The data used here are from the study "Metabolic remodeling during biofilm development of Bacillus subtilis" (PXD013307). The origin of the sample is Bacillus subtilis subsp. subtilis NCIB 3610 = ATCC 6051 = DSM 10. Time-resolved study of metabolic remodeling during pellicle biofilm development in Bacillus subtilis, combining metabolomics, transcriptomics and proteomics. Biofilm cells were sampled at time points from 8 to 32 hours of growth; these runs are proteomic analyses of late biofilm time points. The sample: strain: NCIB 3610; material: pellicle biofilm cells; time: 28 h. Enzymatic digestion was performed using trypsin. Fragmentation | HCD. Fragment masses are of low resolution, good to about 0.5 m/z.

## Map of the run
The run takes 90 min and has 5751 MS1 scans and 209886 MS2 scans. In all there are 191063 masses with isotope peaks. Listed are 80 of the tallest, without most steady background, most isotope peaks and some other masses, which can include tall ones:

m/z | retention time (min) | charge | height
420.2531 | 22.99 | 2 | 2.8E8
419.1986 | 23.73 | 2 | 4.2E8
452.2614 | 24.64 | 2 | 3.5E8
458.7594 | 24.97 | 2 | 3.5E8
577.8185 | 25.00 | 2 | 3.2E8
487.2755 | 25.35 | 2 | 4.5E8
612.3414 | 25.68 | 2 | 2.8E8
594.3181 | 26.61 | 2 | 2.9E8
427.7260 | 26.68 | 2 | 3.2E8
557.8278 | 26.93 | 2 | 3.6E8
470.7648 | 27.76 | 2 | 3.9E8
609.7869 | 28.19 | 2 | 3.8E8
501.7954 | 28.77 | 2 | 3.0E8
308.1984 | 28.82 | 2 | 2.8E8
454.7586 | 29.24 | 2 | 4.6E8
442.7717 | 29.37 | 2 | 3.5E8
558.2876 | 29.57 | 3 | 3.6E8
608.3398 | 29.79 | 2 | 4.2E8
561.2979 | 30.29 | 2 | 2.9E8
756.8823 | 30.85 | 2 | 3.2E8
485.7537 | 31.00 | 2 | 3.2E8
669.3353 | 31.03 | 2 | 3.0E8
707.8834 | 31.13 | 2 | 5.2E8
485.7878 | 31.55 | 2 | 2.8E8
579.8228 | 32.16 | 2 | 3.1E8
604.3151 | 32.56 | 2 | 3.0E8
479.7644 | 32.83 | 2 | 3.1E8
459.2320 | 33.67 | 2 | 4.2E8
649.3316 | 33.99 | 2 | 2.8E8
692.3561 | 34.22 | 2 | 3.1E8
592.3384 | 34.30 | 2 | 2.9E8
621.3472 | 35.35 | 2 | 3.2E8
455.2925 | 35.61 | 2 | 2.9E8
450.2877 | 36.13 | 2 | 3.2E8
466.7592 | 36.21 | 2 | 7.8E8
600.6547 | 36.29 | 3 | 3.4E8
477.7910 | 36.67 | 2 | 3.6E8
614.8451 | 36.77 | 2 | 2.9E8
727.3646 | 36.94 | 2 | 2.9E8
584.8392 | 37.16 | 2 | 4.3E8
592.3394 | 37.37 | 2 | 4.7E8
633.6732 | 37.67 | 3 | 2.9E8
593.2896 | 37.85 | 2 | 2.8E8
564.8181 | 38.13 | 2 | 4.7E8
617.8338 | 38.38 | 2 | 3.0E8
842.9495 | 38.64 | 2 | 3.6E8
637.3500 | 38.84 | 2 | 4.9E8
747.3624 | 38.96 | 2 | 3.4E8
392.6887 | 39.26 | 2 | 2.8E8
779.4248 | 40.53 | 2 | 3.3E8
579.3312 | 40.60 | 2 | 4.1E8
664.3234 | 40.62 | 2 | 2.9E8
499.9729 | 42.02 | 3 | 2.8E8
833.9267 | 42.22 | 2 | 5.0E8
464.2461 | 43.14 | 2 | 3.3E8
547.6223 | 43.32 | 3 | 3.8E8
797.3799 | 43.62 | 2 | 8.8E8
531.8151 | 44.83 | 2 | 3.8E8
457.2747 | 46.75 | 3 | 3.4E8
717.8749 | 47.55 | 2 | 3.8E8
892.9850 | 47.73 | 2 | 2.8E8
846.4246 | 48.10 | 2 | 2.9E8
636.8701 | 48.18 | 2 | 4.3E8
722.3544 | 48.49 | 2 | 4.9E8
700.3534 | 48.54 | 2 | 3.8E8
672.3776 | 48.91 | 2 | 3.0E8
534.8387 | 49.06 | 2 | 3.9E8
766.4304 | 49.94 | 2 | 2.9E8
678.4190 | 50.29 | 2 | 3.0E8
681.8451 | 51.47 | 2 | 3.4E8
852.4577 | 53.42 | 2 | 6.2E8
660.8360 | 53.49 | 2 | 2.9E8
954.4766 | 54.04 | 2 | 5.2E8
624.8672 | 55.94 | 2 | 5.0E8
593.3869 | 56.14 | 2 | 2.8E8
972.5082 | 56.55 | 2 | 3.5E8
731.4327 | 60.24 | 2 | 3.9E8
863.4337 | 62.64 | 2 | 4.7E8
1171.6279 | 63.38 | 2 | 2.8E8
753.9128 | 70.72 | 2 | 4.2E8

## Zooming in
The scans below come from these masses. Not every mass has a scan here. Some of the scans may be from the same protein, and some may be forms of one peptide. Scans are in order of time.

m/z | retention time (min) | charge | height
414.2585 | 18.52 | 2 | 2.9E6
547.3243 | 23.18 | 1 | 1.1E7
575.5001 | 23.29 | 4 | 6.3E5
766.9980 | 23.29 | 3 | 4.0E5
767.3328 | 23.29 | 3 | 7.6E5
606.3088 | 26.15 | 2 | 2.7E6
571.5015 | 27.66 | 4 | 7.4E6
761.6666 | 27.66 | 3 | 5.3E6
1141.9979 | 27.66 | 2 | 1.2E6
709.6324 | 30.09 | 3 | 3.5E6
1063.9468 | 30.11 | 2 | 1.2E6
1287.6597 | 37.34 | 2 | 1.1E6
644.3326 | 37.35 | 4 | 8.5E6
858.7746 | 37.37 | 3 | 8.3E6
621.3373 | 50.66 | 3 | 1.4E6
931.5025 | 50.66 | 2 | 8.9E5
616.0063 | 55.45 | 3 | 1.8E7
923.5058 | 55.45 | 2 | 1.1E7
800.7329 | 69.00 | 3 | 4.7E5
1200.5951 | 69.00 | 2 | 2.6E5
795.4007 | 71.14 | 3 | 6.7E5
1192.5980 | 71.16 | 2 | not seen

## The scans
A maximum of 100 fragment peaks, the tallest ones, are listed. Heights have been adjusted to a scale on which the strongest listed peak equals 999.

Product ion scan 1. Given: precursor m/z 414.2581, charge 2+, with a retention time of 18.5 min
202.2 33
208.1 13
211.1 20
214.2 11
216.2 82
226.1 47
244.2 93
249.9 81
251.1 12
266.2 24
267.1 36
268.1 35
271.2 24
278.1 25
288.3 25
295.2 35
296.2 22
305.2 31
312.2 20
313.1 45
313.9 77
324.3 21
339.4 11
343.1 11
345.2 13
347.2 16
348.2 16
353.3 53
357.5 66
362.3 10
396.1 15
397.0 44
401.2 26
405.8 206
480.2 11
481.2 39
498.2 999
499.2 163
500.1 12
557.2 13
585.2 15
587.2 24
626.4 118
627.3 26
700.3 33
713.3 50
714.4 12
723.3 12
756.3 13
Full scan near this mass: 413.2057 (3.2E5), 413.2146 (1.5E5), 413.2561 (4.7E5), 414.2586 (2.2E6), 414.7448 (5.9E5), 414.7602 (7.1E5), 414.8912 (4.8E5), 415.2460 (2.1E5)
Sequences that fit: {"NSKPILR": "99%"}
Assigned peaks: 202.2 (b2), 249.9 (y4(2+)), 271.2 (y2-NH3), 288.3 (y2), 313.1 (b3-NH3), 401.2 (y3), 481.2 (y4-NH3), 498.2 (y4), 499.2 (y4 M+1), 626.4 (y5), 627.3 (y5 M+1), 713.3 (y6), 714.4 (y6 M+1)

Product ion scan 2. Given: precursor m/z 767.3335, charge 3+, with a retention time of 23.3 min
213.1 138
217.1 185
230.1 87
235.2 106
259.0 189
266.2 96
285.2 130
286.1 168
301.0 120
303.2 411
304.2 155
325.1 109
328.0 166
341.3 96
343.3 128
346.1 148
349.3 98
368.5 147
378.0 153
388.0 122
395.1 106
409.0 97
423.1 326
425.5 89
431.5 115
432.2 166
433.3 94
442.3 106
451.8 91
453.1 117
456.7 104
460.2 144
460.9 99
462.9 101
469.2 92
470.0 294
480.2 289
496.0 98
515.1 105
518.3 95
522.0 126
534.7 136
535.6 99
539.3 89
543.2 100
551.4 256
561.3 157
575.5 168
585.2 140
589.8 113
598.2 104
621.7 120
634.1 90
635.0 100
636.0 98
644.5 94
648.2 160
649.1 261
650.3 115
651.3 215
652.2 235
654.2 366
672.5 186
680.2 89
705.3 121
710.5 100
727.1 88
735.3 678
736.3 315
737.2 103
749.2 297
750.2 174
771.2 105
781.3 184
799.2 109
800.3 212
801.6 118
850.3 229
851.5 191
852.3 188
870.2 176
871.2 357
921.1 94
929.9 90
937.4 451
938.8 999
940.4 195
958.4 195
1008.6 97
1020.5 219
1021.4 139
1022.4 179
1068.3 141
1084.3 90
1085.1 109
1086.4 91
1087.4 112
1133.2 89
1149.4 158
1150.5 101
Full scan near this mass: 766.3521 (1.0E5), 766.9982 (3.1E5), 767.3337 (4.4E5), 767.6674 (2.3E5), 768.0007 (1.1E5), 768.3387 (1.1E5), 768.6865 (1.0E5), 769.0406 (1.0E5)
Sequences that fit: {"DGIHGATFASEEM[+15.9949]SDSSEEKR selected as M+1": "99%"}
Assigned peaks: 285.2 (y2-H2O), 286.1 (b3 or y2-NH3), 303.2 (y2), 423.1 (b4), 432.2 (y3), 480.2 (b5), 561.3 (y4), 648.2 (y5), 652.2 (b7), 735.3 (y6), 736.3 (y6 M+1), 781.3 (b8-H2O), 850.3 (y7), 937.4 (y8), 938.8 (y17(2+)), 1084.3 (y9), 1086.4 (b11)

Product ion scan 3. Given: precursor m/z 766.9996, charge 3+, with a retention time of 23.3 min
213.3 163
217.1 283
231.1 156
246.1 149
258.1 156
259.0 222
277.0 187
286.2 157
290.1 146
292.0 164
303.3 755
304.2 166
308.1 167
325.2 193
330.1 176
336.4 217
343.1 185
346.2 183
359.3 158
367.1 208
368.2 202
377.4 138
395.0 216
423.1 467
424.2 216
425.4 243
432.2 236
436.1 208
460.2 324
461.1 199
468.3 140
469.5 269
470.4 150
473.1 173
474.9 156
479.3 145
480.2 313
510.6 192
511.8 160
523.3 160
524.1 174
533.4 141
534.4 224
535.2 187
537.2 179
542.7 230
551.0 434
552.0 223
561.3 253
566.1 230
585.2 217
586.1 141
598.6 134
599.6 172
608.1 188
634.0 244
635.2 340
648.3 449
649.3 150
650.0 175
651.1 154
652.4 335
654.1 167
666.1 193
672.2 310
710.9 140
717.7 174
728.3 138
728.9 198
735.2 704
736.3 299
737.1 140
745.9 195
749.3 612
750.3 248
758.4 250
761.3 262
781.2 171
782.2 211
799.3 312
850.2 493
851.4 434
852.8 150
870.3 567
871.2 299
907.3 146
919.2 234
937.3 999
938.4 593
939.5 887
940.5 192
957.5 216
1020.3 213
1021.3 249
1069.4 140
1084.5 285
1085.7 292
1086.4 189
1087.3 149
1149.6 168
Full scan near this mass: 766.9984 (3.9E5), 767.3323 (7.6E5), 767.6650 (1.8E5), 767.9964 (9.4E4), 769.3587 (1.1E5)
Sequences that fit: {"DGIHGATFASEEM[+15.9949]SDSSEEKR": "99%"}
Assigned peaks: 258.1 (a3), 286.2 (b3 or y2-NH3), 303.3 (y2), 423.1 (b4), 432.2 (y3), 479.3 (b10(2+)), 480.2 (b5), 551.0 (b6), 561.3 (y4), 608.1 (b12(2+)), 648.3 (y5), 649.3 (y5 M+1), 652.4 (b7), 672.2 (y11(2+) or y18(3+)), 735.2 (y6), 736.3 (y6 M+1), 799.3 (b8), 850.2 (y7), 870.3 (b9 or b17(2+)), 937.3 (y8), 938.4 (y8 M+1), 957.5 (b10), 1084.5 (y9), 1086.4 (b11), 1087.3 (b11 M+1)

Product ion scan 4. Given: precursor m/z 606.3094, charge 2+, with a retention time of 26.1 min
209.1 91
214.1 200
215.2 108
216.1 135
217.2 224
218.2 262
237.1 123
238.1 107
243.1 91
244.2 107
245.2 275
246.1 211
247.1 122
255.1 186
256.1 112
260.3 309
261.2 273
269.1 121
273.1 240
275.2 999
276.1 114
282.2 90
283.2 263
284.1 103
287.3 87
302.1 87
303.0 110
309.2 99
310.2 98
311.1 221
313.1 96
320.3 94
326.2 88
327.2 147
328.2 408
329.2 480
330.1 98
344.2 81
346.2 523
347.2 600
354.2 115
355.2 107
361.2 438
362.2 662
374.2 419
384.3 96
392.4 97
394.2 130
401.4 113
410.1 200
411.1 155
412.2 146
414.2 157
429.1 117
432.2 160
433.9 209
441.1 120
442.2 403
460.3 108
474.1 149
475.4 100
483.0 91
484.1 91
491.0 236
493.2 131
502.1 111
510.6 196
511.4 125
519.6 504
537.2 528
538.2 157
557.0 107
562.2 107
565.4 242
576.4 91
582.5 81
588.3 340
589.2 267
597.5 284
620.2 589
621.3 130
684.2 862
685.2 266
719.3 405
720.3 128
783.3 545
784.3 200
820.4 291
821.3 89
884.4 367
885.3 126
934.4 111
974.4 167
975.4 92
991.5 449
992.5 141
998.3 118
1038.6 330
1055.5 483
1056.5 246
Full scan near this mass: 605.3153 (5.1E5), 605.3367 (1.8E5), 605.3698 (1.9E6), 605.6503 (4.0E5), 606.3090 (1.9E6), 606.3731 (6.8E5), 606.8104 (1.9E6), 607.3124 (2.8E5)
Sequences that fit: {"GVGNTVM[+15.9949]YVGAK": "99%"}
Assigned peaks: 214.1 (b3), 218.2 (y2), 275.2 (y3), 311.1 (b4-NH3), 328.2 (b4), 374.2 (y4), 429.1 (b5), 537.2 (y5), 538.2 (y5 M+1), 597.5 (parent-H2O(2+)), 684.2 (y6), 685.2 (y6 M+1), 783.3 (y7), 784.3 (y7 M+1), 884.4 (y8), 885.3 (y8 M+1), 1055.5 (y10), 1056.5 (y10 M+1)

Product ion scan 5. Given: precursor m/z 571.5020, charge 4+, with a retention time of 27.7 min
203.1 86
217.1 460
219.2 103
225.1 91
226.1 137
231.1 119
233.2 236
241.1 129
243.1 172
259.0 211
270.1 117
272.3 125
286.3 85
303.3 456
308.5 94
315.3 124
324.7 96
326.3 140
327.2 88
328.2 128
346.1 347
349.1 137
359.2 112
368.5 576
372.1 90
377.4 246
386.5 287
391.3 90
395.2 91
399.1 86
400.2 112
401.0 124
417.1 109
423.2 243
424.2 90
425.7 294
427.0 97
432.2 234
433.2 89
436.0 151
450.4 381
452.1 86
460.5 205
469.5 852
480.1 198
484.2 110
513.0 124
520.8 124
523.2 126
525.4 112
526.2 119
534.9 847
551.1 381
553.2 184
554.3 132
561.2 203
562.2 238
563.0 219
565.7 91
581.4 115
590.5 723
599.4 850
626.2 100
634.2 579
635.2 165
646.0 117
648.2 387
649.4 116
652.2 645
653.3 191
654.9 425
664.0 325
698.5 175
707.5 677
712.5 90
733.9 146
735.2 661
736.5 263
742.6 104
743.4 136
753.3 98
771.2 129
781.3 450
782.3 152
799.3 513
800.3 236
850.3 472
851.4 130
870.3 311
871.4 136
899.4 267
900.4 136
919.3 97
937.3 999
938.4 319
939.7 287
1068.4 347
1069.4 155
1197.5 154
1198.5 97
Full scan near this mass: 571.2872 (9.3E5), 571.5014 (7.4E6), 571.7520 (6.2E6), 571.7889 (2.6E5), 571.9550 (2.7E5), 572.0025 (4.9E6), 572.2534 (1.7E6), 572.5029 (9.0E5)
Relative to scan 3, the neutral mass is about 16.00 Da lighter. Recurring here: that scan's b8, y2, y3, y4, y5, y6, y7 and y8. Shifted by that mass: scan 3's y9 to 1068.4.
Sequences that fit: {"DGIHGATFASEEMSDSSEEKR": "99%"}
Assigned peaks: 303.3 (y2), 324.7 (y5(2+)), 395.2 (a4), 423.2 (b4), 424.2 (b4 M+1), 432.2 (y3), 433.2 (y3 M+1), 480.1 (b5), 523.2 (a6), 534.9 (b11-H2O(2+) or y9(2+)), 551.1 (b6), 561.2 (y4), 599.4 (y10(2+)), 634.2 (b7-H2O), 635.2 (b7-H2O M+1), 648.2 (y5), 649.4 (y5 M+1), 652.2 (b7), 653.3 (b7 M+1), 664.0 (y11(2+)), 707.5 (y12(2+)), 735.2 (y6), 781.3 (b8-H2O), 782.3 (b8-H2O M+1), 799.3 (b8), 800.3 (b8 M+1), 850.3 (y7), 851.4 (y7 M+1), 870.3 (b9), 871.4 (b9 M+1), 919.3 (y8-H2O), 937.3 (y8), 938.4 (y8 M+1), 1068.4 (y9), 1069.4 (y9 M+1), 1197.5 (y10 or b12-H2O)

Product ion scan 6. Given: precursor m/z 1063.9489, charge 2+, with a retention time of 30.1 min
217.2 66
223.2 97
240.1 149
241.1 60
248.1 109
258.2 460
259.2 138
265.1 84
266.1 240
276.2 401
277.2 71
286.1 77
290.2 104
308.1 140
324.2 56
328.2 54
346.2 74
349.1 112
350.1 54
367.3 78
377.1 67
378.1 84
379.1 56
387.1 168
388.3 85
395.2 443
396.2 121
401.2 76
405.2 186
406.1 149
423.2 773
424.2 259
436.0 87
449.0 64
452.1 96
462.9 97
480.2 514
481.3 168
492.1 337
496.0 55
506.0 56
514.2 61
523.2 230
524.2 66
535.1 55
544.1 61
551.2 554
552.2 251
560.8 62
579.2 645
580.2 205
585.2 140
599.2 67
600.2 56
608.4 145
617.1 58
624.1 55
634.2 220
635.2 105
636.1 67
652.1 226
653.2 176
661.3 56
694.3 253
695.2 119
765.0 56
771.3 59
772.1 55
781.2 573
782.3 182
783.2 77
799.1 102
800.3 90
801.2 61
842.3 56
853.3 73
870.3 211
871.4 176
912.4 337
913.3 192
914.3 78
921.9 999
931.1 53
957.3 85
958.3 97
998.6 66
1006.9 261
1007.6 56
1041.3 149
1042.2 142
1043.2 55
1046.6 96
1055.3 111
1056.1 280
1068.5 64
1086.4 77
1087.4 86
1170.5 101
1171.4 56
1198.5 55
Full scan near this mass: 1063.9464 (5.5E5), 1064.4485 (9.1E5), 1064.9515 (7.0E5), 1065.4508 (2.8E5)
Compared with scan 5, this peptide measures about 156.10 Da lighter. The peaks in common include that scan's b4, b5, b6, b7 and b9. Shifted by that mass: scan 5's y3 to 276.2 (y2 here), y5 to 492.1 (y4 here), y6 to 579.2 (y5 here), y7 to 694.3 (y6 here), y8 to 781.2 (y7 here).
Sequences that fit: {"DGIHGATFASEEMSDSSEEK": "99%"}
Assigned peaks: 258.2 (a3), 276.2 (y2), 286.1 (b3), 387.1 (y3-H2O), 395.2 (a4), 405.2 (y3 or b4-H2O), 423.2 (b4), 424.2 (b4 M+1), 452.1 (a5), 480.2 (b5), 481.3 (b5 M+1), 492.1 (y4), 523.2 (a6), 551.2 (b6), 552.2 (b6 M+1), 579.2 (y5), 580.2 (y5 M+1), 608.4 (b12(2+)), 634.2 (b7-H2O), 635.2 (b7-H2O M+1), 652.1 (b7), 694.3 (y6), 695.2 (y6 M+1), 771.3 (a8), 781.2 (y7), 782.3 (y7 M+1), 842.3 (a9), 870.3 (b9), 912.4 (y8), 913.3 (y8 M+1), 957.3 (b10), 1041.3 (y9), 1068.5 (b11-H2O), 1086.4 (b11), 1170.5 (y10), 1171.4 (y10 M+1)

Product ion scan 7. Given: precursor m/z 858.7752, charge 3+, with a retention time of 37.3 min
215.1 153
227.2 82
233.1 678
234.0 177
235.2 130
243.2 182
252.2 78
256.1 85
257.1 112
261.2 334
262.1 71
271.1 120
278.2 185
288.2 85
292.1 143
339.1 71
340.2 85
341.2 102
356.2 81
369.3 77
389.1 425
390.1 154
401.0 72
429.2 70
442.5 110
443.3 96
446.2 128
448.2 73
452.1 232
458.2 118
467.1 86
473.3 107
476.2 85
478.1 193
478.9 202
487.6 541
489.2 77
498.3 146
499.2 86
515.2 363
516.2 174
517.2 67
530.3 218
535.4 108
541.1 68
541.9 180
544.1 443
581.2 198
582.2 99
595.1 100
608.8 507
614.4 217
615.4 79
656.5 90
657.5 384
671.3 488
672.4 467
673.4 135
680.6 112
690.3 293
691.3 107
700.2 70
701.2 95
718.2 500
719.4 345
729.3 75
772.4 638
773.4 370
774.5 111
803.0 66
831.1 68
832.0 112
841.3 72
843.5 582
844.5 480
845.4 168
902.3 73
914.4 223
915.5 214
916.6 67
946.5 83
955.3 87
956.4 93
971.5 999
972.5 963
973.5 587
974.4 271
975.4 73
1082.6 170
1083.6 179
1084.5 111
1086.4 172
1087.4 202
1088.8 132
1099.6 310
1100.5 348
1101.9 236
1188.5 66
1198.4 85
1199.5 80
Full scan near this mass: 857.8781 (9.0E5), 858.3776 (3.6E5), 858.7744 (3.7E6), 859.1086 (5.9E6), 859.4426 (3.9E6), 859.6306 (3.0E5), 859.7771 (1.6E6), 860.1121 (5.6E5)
Sequences that fit: {"IESHNHPSALEPYQGAATGVGGIIR": "99%"}
Assigned peaks: 215.1 (a2), 243.2 (b2), 271.1 (y2-NH3), 288.2 (y2), 458.2 (y4), 467.1 (b4), 498.3 (y5-NH3), 515.2 (y5), 581.2 (b5), 582.2 (b5 M+1), 614.4 (y6), 615.4 (y6 M+1), 671.3 (y7), 680.6 (y14(2+)), 690.3 (a6), 700.2 (b6-H2O), 701.2 (b6-NH3), 718.2 (b6), 729.3 (b13-H2O(2+)), 772.4 (y8), 773.4 (y8 M+1), 831.1 (b15(2+)), 843.5 (y9), 902.3 (b8), 914.4 (y10), 955.3 (b9-H2O), 971.5 (y11), 1086.4 (b10), 1087.4 (b22(2+)), 1099.6 (y12), 1198.4 (b11-NH3), 1199.5 (b11-NH3 M+1)

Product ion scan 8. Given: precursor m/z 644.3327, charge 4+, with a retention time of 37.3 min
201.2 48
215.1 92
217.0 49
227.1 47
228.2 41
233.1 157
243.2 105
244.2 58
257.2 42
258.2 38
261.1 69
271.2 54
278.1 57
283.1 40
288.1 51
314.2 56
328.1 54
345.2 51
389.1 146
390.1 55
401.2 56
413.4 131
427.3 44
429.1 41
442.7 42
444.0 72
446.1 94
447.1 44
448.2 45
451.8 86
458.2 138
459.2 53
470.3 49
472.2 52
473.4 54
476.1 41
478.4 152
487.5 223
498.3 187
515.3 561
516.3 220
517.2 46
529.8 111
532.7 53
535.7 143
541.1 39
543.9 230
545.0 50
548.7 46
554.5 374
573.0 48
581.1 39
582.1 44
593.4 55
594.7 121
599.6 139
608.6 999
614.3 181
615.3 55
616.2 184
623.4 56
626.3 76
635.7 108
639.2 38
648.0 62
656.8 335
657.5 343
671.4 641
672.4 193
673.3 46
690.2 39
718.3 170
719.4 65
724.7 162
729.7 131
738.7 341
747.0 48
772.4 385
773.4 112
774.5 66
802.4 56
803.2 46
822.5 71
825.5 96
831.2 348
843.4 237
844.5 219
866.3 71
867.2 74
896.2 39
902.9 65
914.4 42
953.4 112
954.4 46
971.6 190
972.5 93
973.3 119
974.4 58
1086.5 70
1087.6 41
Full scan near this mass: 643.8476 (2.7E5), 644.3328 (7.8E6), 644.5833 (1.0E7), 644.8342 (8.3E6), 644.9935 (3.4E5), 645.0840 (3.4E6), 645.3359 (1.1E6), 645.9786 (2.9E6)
Same neutral mass as scan 7, in a different charge state and at about the same time. Shared peaks include scan 7's y4, y5, y6, y7, y8, y9, y10 and y11.
Sequences that fit: {"IESHNHPSALEPYQGAATGVGGIIR": "99%"}
Assigned peaks: 215.1 (a2), 243.2 (b2), 288.1 (y2), 401.2 (y3), 451.8 (b8(2+)), 458.2 (y4), 459.2 (y4 M+1), 498.3 (y5-NH3), 515.3 (y5), 516.3 (y5 M+1), 543.9 (b10(2+)), 554.5 (b15(3+)), 581.1 (b5), 608.6 (b11(2+)), 614.3 (y6), 615.3 (y6 M+1), 656.8 (b12(2+)), 671.4 (y7), 672.4 (y7 M+1), 718.3 (b6), 719.4 (b6 M+1), 738.7 (b13(2+)), 772.4 (y8), 773.4 (y8 M+1), 802.4 (b14(2+)), 825.5 (y9-H2O), 831.2 (b15(2+)), 843.4 (y9), 914.4 (y10), 953.4 (y11-H2O), 971.6 (y11), 972.5 (y11 M+1), 973.3 (b9), 974.4 (b9 M+1), 1086.5 (b10)

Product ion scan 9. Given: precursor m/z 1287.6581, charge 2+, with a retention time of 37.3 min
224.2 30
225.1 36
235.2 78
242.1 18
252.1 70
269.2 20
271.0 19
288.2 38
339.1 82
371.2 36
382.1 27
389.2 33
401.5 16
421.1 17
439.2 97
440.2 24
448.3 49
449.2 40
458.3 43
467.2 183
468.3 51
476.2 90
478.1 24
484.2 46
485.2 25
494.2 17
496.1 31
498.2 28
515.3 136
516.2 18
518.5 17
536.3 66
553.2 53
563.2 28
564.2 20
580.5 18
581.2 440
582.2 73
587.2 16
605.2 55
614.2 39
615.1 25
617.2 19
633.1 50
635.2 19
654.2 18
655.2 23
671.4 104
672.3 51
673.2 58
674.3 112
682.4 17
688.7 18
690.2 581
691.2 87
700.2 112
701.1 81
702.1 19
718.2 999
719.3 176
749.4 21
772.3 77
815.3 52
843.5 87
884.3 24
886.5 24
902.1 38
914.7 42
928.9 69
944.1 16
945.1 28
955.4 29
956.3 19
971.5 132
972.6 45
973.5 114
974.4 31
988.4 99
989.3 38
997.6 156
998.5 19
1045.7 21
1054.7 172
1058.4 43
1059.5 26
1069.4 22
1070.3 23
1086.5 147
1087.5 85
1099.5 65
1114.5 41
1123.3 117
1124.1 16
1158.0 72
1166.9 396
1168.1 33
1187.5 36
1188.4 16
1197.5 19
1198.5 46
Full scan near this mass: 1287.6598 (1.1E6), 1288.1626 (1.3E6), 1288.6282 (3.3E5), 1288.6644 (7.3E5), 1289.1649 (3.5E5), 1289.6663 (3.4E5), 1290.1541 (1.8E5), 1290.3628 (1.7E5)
Same neutral mass as scan 8, in a different charge state and at about the same time. The peaks in common include that scan's b9, b10, y2, y4, y5, y7, y9 and y11.
Sequences that fit: {"IESHNHPSALEPYQGAATGVGGIIR": "99%"}
Assigned peaks: 225.1 (b2-H2O), 288.2 (y2), 439.2 (a4), 458.3 (y4), 467.2 (b4), 468.3 (b4 M+1), 515.3 (y5), 516.2 (y5 M+1), 553.2 (a5), 563.2 (b5-H2O), 581.2 (b5), 582.2 (b5 M+1), 671.4 (y7), 672.3 (y7 M+1), 690.2 (a6), 700.2 (b6-H2O), 718.2 (b6), 719.3 (b6 M+1), 815.3 (b7), 843.5 (y9), 884.3 (b8-H2O), 928.9 (y19(2+)), 955.4 (b9-H2O), 971.5 (y11), 972.6 (y11 M+1), 973.5 (b9), 974.4 (b9 M+1), 997.6 (y20(2+)), 1054.7 (y21(2+)), 1058.4 (a10), 1069.4 (b10-NH3), 1086.5 (b10), 1087.5 (b10 M+1), 1099.5 (y12), 1123.3 (y22(2+)), 1166.9 (y23(2+)), 1187.5 (a11), 1198.5 (b11-NH3)

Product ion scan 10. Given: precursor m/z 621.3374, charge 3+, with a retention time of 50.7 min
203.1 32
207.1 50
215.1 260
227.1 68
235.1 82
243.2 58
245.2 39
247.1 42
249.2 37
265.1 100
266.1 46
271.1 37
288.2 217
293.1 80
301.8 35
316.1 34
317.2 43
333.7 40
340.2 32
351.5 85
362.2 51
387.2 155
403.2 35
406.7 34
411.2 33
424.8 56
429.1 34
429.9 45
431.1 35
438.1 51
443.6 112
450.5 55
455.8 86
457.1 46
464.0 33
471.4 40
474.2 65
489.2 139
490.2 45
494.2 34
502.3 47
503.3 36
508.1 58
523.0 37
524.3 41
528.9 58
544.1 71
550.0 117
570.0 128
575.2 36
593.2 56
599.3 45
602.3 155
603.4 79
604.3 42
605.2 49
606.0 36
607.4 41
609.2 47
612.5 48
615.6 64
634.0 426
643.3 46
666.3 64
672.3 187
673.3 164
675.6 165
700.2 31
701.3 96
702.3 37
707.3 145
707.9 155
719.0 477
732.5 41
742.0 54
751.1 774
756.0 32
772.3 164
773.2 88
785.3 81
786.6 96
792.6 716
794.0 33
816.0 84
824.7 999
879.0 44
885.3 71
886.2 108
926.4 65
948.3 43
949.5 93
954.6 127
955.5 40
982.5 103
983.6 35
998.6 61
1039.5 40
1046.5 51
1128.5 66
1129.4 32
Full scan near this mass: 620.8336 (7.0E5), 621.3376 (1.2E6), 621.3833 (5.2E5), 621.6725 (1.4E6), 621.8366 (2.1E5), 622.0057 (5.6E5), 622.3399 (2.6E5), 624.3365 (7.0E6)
Sequences that fit: {"DVFSM[+15.9949]GARPIAVLNSLR": "99%"}
Assigned peaks: 215.1 (b2), 271.1 (y2-NH3), 288.2 (y2), 362.2 (b3), 443.6 (y8(2+)), 489.2 (y4), 490.2 (y4 M+1), 550.0 (y15(3+)), 570.0 (y10(2+)), 602.3 (y5), 603.4 (y5 M+1), 634.0 (y12(2+)), 701.3 (y6), 702.3 (y6 M+1), 707.9 (y13(2+)), 751.1 (y14(2+)), 772.3 (y7), 773.2 (y7 M+1), 824.7 (y15(2+)), 982.5 (y9), 983.6 (y9 M+1)

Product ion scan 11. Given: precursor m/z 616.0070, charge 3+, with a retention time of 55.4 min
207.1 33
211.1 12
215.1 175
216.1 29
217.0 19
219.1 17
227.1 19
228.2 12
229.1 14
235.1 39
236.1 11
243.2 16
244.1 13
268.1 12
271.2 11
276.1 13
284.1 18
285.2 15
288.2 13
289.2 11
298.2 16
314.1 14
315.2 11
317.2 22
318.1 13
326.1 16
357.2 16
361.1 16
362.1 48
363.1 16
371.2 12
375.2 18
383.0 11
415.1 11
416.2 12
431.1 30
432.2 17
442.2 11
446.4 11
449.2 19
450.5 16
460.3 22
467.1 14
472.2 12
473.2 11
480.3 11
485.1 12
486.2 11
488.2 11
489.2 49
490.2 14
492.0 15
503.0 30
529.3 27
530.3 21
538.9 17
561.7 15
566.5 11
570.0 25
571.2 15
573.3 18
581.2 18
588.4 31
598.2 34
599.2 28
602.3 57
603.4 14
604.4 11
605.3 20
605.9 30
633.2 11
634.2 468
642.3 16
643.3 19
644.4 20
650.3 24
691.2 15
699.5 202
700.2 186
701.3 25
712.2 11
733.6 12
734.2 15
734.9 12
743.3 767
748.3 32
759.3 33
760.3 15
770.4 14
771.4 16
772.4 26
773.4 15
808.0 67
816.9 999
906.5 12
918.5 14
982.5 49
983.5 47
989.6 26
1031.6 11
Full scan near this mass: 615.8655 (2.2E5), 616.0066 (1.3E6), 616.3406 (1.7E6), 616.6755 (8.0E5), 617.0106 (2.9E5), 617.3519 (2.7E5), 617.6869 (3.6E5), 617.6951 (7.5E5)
Relative to scan 10, the neutral mass is about 15.99 Da lighter. Shared peaks include that scan's b2, b3, y4, y5, y7, y9, y10(2+) and y12(2+). Moved by the same mass, divided by the ion's charge: scan 10's y13(2+) to 699.5, y14(2+) to 743.3, y15(2+) to 816.9.
Sequences that fit: {"DVFSMGARPIAVLNSLR": "99%"}
Assigned peaks: 215.1 (b2), 362.1 (b3), 363.1 (b3 M+1), 431.1 (b4-H2O), 489.2 (y4), 490.2 (y4 M+1), 570.0 (y10(2+)), 602.3 (y5), 603.4 (y5 M+1), 634.2 (y12(2+)), 699.5 (y13(2+)), 743.3 (y14(2+)), 772.4 (y7), 773.4 (y7 M+1), 816.9 (y15(2+)), 982.5 (y9)

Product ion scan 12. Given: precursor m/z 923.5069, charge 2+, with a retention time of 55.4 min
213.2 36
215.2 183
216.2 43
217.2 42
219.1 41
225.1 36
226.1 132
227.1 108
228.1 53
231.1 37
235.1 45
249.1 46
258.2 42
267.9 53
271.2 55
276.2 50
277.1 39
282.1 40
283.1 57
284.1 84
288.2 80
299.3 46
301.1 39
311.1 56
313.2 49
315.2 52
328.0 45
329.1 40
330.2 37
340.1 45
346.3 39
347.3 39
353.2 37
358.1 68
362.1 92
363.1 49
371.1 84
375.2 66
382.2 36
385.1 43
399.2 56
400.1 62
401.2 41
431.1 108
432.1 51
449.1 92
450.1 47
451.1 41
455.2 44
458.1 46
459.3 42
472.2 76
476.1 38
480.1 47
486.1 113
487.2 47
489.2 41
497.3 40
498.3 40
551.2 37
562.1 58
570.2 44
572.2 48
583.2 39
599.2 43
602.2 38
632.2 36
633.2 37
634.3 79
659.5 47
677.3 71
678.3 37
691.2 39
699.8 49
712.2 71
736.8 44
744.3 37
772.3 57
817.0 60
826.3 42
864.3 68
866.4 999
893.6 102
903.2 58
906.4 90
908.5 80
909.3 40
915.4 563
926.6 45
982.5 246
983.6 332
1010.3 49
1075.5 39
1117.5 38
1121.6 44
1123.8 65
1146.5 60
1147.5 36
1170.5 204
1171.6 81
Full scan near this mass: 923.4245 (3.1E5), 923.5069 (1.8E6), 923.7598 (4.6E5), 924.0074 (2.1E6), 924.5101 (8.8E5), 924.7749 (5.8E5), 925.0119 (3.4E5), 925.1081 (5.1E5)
Same neutral mass as scan 11, in a different charge state and at about the same time. The peaks in common include that scan's b2, b3, y4, y5, y7 and y9.
Sequences that fit: {"DVFSMGARPIAVLNSLR": "99%"}
Assigned peaks: 215.2 (b2), 288.2 (y2), 362.1 (b3), 375.2 (y3), 431.1 (b4-H2O), 449.1 (b4), 489.2 (y4), 602.2 (y5), 772.3 (y7), 864.3 (b8), 866.4 (y16(2+)), 915.4 (parent-NH3(2+)), 982.5 (y9), 1121.6 (y10-NH3)

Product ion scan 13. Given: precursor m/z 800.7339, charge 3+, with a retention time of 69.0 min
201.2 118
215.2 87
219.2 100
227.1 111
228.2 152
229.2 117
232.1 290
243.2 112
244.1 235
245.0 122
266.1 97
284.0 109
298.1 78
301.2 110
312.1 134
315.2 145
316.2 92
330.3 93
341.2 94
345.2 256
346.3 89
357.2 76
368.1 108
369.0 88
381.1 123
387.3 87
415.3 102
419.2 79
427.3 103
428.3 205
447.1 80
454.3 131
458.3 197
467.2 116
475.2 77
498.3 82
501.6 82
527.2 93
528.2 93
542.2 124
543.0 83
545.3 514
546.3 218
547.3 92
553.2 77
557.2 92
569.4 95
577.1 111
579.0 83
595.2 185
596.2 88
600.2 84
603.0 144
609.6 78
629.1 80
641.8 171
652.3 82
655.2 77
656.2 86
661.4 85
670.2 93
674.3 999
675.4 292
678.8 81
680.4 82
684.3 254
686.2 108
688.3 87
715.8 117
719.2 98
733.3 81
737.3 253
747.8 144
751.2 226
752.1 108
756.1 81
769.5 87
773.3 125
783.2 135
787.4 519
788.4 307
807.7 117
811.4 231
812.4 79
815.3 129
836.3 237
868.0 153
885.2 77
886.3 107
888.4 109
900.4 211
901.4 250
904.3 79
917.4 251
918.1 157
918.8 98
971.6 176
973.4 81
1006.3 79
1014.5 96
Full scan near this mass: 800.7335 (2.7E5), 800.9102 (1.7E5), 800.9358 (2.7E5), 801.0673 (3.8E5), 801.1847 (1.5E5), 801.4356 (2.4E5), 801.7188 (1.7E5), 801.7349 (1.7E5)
Sequences that fit: {"LYQQM[+15.9949]GVSDDEFALIESILGR": "99%"}
Assigned peaks: 232.1 (y2), 345.2 (y3), 458.3 (y4), 528.2 (y5-NH3), 545.3 (y5), 546.3 (y5 M+1), 641.8 (b11(2+)), 674.3 (y6), 675.4 (y6 M+1), 737.3 (b6), 787.4 (y7), 788.4 (y7 M+1), 836.3 (b7), 900.4 (y8)

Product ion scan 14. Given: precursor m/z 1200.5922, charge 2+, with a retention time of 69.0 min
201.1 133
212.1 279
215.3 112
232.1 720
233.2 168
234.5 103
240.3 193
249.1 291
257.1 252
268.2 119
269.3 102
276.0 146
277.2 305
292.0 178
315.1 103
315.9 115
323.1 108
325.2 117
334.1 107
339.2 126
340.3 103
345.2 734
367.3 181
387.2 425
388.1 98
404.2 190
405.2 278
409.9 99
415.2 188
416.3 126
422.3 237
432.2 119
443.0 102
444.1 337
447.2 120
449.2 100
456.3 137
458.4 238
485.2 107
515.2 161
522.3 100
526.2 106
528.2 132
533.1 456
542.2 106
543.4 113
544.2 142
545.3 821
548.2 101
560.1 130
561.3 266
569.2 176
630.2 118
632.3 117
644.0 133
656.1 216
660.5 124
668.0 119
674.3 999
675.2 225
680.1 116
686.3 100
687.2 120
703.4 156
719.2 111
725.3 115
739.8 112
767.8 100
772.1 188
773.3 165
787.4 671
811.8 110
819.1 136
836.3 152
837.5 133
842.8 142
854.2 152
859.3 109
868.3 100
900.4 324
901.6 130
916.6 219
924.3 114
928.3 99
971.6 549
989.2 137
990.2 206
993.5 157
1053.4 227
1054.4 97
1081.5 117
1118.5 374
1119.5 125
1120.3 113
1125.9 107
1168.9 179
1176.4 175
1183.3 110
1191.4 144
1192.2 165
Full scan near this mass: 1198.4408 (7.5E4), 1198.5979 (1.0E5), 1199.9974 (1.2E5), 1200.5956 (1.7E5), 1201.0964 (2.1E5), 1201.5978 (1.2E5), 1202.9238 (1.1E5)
Same neutral mass as scan 13, at another charge and at about the same time. Shared peaks include that scan's b7, y2, y3, y4, y5, y6, y7 and y8.
Sequences that fit: {"LYQQM[+15.9949]GVSDDEFALIESILGR": "99%"}
Assigned peaks: 232.1 (y2), 249.1 (a2), 277.2 (b2), 345.2 (y3), 387.2 (b3-H2O), 405.2 (b3), 458.4 (y4), 515.2 (b4-H2O), 533.1 (b4), 545.3 (y5), 674.3 (y6), 675.2 (y6 M+1), 680.1 (b5), 719.2 (b6-H2O), 787.4 (y7), 836.3 (b7), 900.4 (y8), 971.6 (y9), 1118.5 (y10), 1119.5 (y10 M+1)

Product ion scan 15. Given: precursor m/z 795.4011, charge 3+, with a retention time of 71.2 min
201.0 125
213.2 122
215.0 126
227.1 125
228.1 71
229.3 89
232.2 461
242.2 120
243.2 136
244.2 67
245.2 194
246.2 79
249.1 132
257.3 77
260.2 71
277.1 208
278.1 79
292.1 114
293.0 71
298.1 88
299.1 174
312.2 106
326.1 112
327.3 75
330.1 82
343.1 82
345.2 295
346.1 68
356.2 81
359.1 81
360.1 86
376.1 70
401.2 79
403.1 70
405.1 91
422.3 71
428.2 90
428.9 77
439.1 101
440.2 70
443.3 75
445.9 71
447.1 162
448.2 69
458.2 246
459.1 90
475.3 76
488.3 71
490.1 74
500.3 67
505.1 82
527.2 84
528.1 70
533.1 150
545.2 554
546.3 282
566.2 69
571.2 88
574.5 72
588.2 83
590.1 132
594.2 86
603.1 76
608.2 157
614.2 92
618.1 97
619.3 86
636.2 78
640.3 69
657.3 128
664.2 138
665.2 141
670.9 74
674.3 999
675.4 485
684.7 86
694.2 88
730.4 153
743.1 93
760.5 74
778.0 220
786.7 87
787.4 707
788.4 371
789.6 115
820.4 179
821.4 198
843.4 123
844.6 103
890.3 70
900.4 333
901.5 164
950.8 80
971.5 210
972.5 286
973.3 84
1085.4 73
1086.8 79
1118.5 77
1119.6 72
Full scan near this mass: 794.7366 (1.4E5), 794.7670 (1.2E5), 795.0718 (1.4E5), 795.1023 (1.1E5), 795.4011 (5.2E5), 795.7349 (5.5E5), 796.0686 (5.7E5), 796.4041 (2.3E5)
Compared with scan 14, the neutral mass is about 15.99 Da lighter. The peaks in common include scan 14's y3, y4, y5, y6, y7, y8, y9 and y10. Shifted by that mass: scan 14's b5 to 664.2, b7 to 820.4.
Sequences that fit: {"LYQQMGVSDDEFALIESILGR": "99%"}
Assigned peaks: 215.0 (y2-NH3), 232.2 (y2), 249.1 (a2), 277.1 (b2), 345.2 (y3), 405.1 (b3), 458.2 (y4), 459.1 (y4 M+1), 533.1 (b4), 545.2 (y5), 657.3 (y6-NH3), 664.2 (b5), 674.3 (y6), 675.4 (y6 M+1), 787.4 (y7), 788.4 (y7 M+1), 820.4 (b7), 900.4 (y8), 901.5 (y8 M+1), 971.5 (y9), 1118.5 (y10)

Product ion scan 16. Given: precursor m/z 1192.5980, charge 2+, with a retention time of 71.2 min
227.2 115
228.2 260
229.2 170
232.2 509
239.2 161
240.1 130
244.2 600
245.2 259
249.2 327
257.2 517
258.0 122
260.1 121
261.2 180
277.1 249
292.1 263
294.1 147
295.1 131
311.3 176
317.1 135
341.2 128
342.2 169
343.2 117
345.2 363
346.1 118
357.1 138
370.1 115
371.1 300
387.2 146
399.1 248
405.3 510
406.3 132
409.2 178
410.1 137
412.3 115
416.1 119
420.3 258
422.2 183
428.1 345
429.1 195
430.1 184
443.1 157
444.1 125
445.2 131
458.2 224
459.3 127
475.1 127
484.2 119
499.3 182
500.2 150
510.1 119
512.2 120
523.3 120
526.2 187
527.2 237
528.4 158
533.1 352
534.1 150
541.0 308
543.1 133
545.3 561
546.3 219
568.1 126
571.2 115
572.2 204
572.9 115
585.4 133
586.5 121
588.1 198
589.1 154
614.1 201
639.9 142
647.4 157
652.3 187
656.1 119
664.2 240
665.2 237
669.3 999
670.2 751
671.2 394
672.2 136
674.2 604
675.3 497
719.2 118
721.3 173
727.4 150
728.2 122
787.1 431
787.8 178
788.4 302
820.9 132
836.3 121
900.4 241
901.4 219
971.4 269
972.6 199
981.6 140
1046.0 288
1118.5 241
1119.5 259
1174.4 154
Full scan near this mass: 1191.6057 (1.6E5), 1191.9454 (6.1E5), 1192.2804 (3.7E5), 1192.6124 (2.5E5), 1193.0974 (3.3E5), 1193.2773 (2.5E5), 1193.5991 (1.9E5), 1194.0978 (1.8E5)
Same neutral mass as scan 15, in a different charge state and at about the same time. The peaks in common include scan 15's y3, y4, y5, y6, y7, y8, y9 and y10.
Sequences that fit: {"LYQQMGVSDDEFALIESILGR": "99%"}
Assigned peaks: 232.2 (y2), 249.2 (a2), 277.1 (b2), 345.2 (y3), 387.2 (b3-H2O), 405.3 (b3), 406.3 (b3 M+1), 458.2 (y4), 533.1 (b4), 534.1 (b4 M+1), 545.3 (y5), 546.3 (y5 M+1), 664.2 (b5), 674.2 (y6), 721.3 (b6), 787.1 (y7), 900.4 (y8), 971.4 (y9), 972.6 (y9 M+1), 1118.5 (y10)

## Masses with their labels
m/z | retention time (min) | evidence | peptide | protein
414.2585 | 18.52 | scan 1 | NSKPILR | purL
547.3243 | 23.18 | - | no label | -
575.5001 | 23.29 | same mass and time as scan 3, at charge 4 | DGIHGATFASEEM[+15.9949]SDSSEEKR | purL
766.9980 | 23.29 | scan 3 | DGIHGATFASEEM[+15.9949]SDSSEEKR | purL
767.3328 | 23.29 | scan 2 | DGIHGATFASEEM[+15.9949]SDSSEEKR selected as M+1 | purL
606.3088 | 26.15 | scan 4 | GVGNTVM[+15.9949]YVGAK | purL
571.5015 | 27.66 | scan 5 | DGIHGATFASEEMSDSSEEKR | purL
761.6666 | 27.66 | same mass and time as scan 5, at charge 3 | DGIHGATFASEEMSDSSEEKR | purL
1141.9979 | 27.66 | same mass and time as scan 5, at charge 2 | DGIHGATFASEEMSDSSEEKR | purL
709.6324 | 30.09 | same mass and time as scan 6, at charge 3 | DGIHGATFASEEMSDSSEEK | purL
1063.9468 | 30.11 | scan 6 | DGIHGATFASEEMSDSSEEK | purL
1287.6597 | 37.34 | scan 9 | IESHNHPSALEPYQGAATGVGGIIR | purL
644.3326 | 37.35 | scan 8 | IESHNHPSALEPYQGAATGVGGIIR | purL
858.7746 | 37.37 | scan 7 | IESHNHPSALEPYQGAATGVGGIIR | purL
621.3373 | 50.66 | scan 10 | DVFSM[+15.9949]GARPIAVLNSLR | purL
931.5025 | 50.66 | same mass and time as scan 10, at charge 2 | DVFSM[+15.9949]GARPIAVLNSLR | purL
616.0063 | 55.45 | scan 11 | DVFSMGARPIAVLNSLR | purL
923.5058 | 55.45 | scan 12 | DVFSMGARPIAVLNSLR | purL
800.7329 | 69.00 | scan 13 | LYQQM[+15.9949]GVSDDEFALIESILGR | purL
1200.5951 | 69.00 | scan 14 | LYQQM[+15.9949]GVSDDEFALIESILGR | purL
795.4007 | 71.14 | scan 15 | LYQQMGVSDDEFALIESILGR | purL
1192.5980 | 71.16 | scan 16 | LYQQMGVSDDEFALIESILGR | purL

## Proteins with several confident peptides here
- Scans 1, 2, 3, 4, 5, 6, 7, 8, 9, 10, 11, 12, 13, 14, 15 and 16: 7 peptides of Phosphoribosylformylglycinamidine synthase subunit PurL (purL, P12042). These scans cover residues 17-37, 59-65, 97-138, 206-217 and 221-241 of its 742 residues.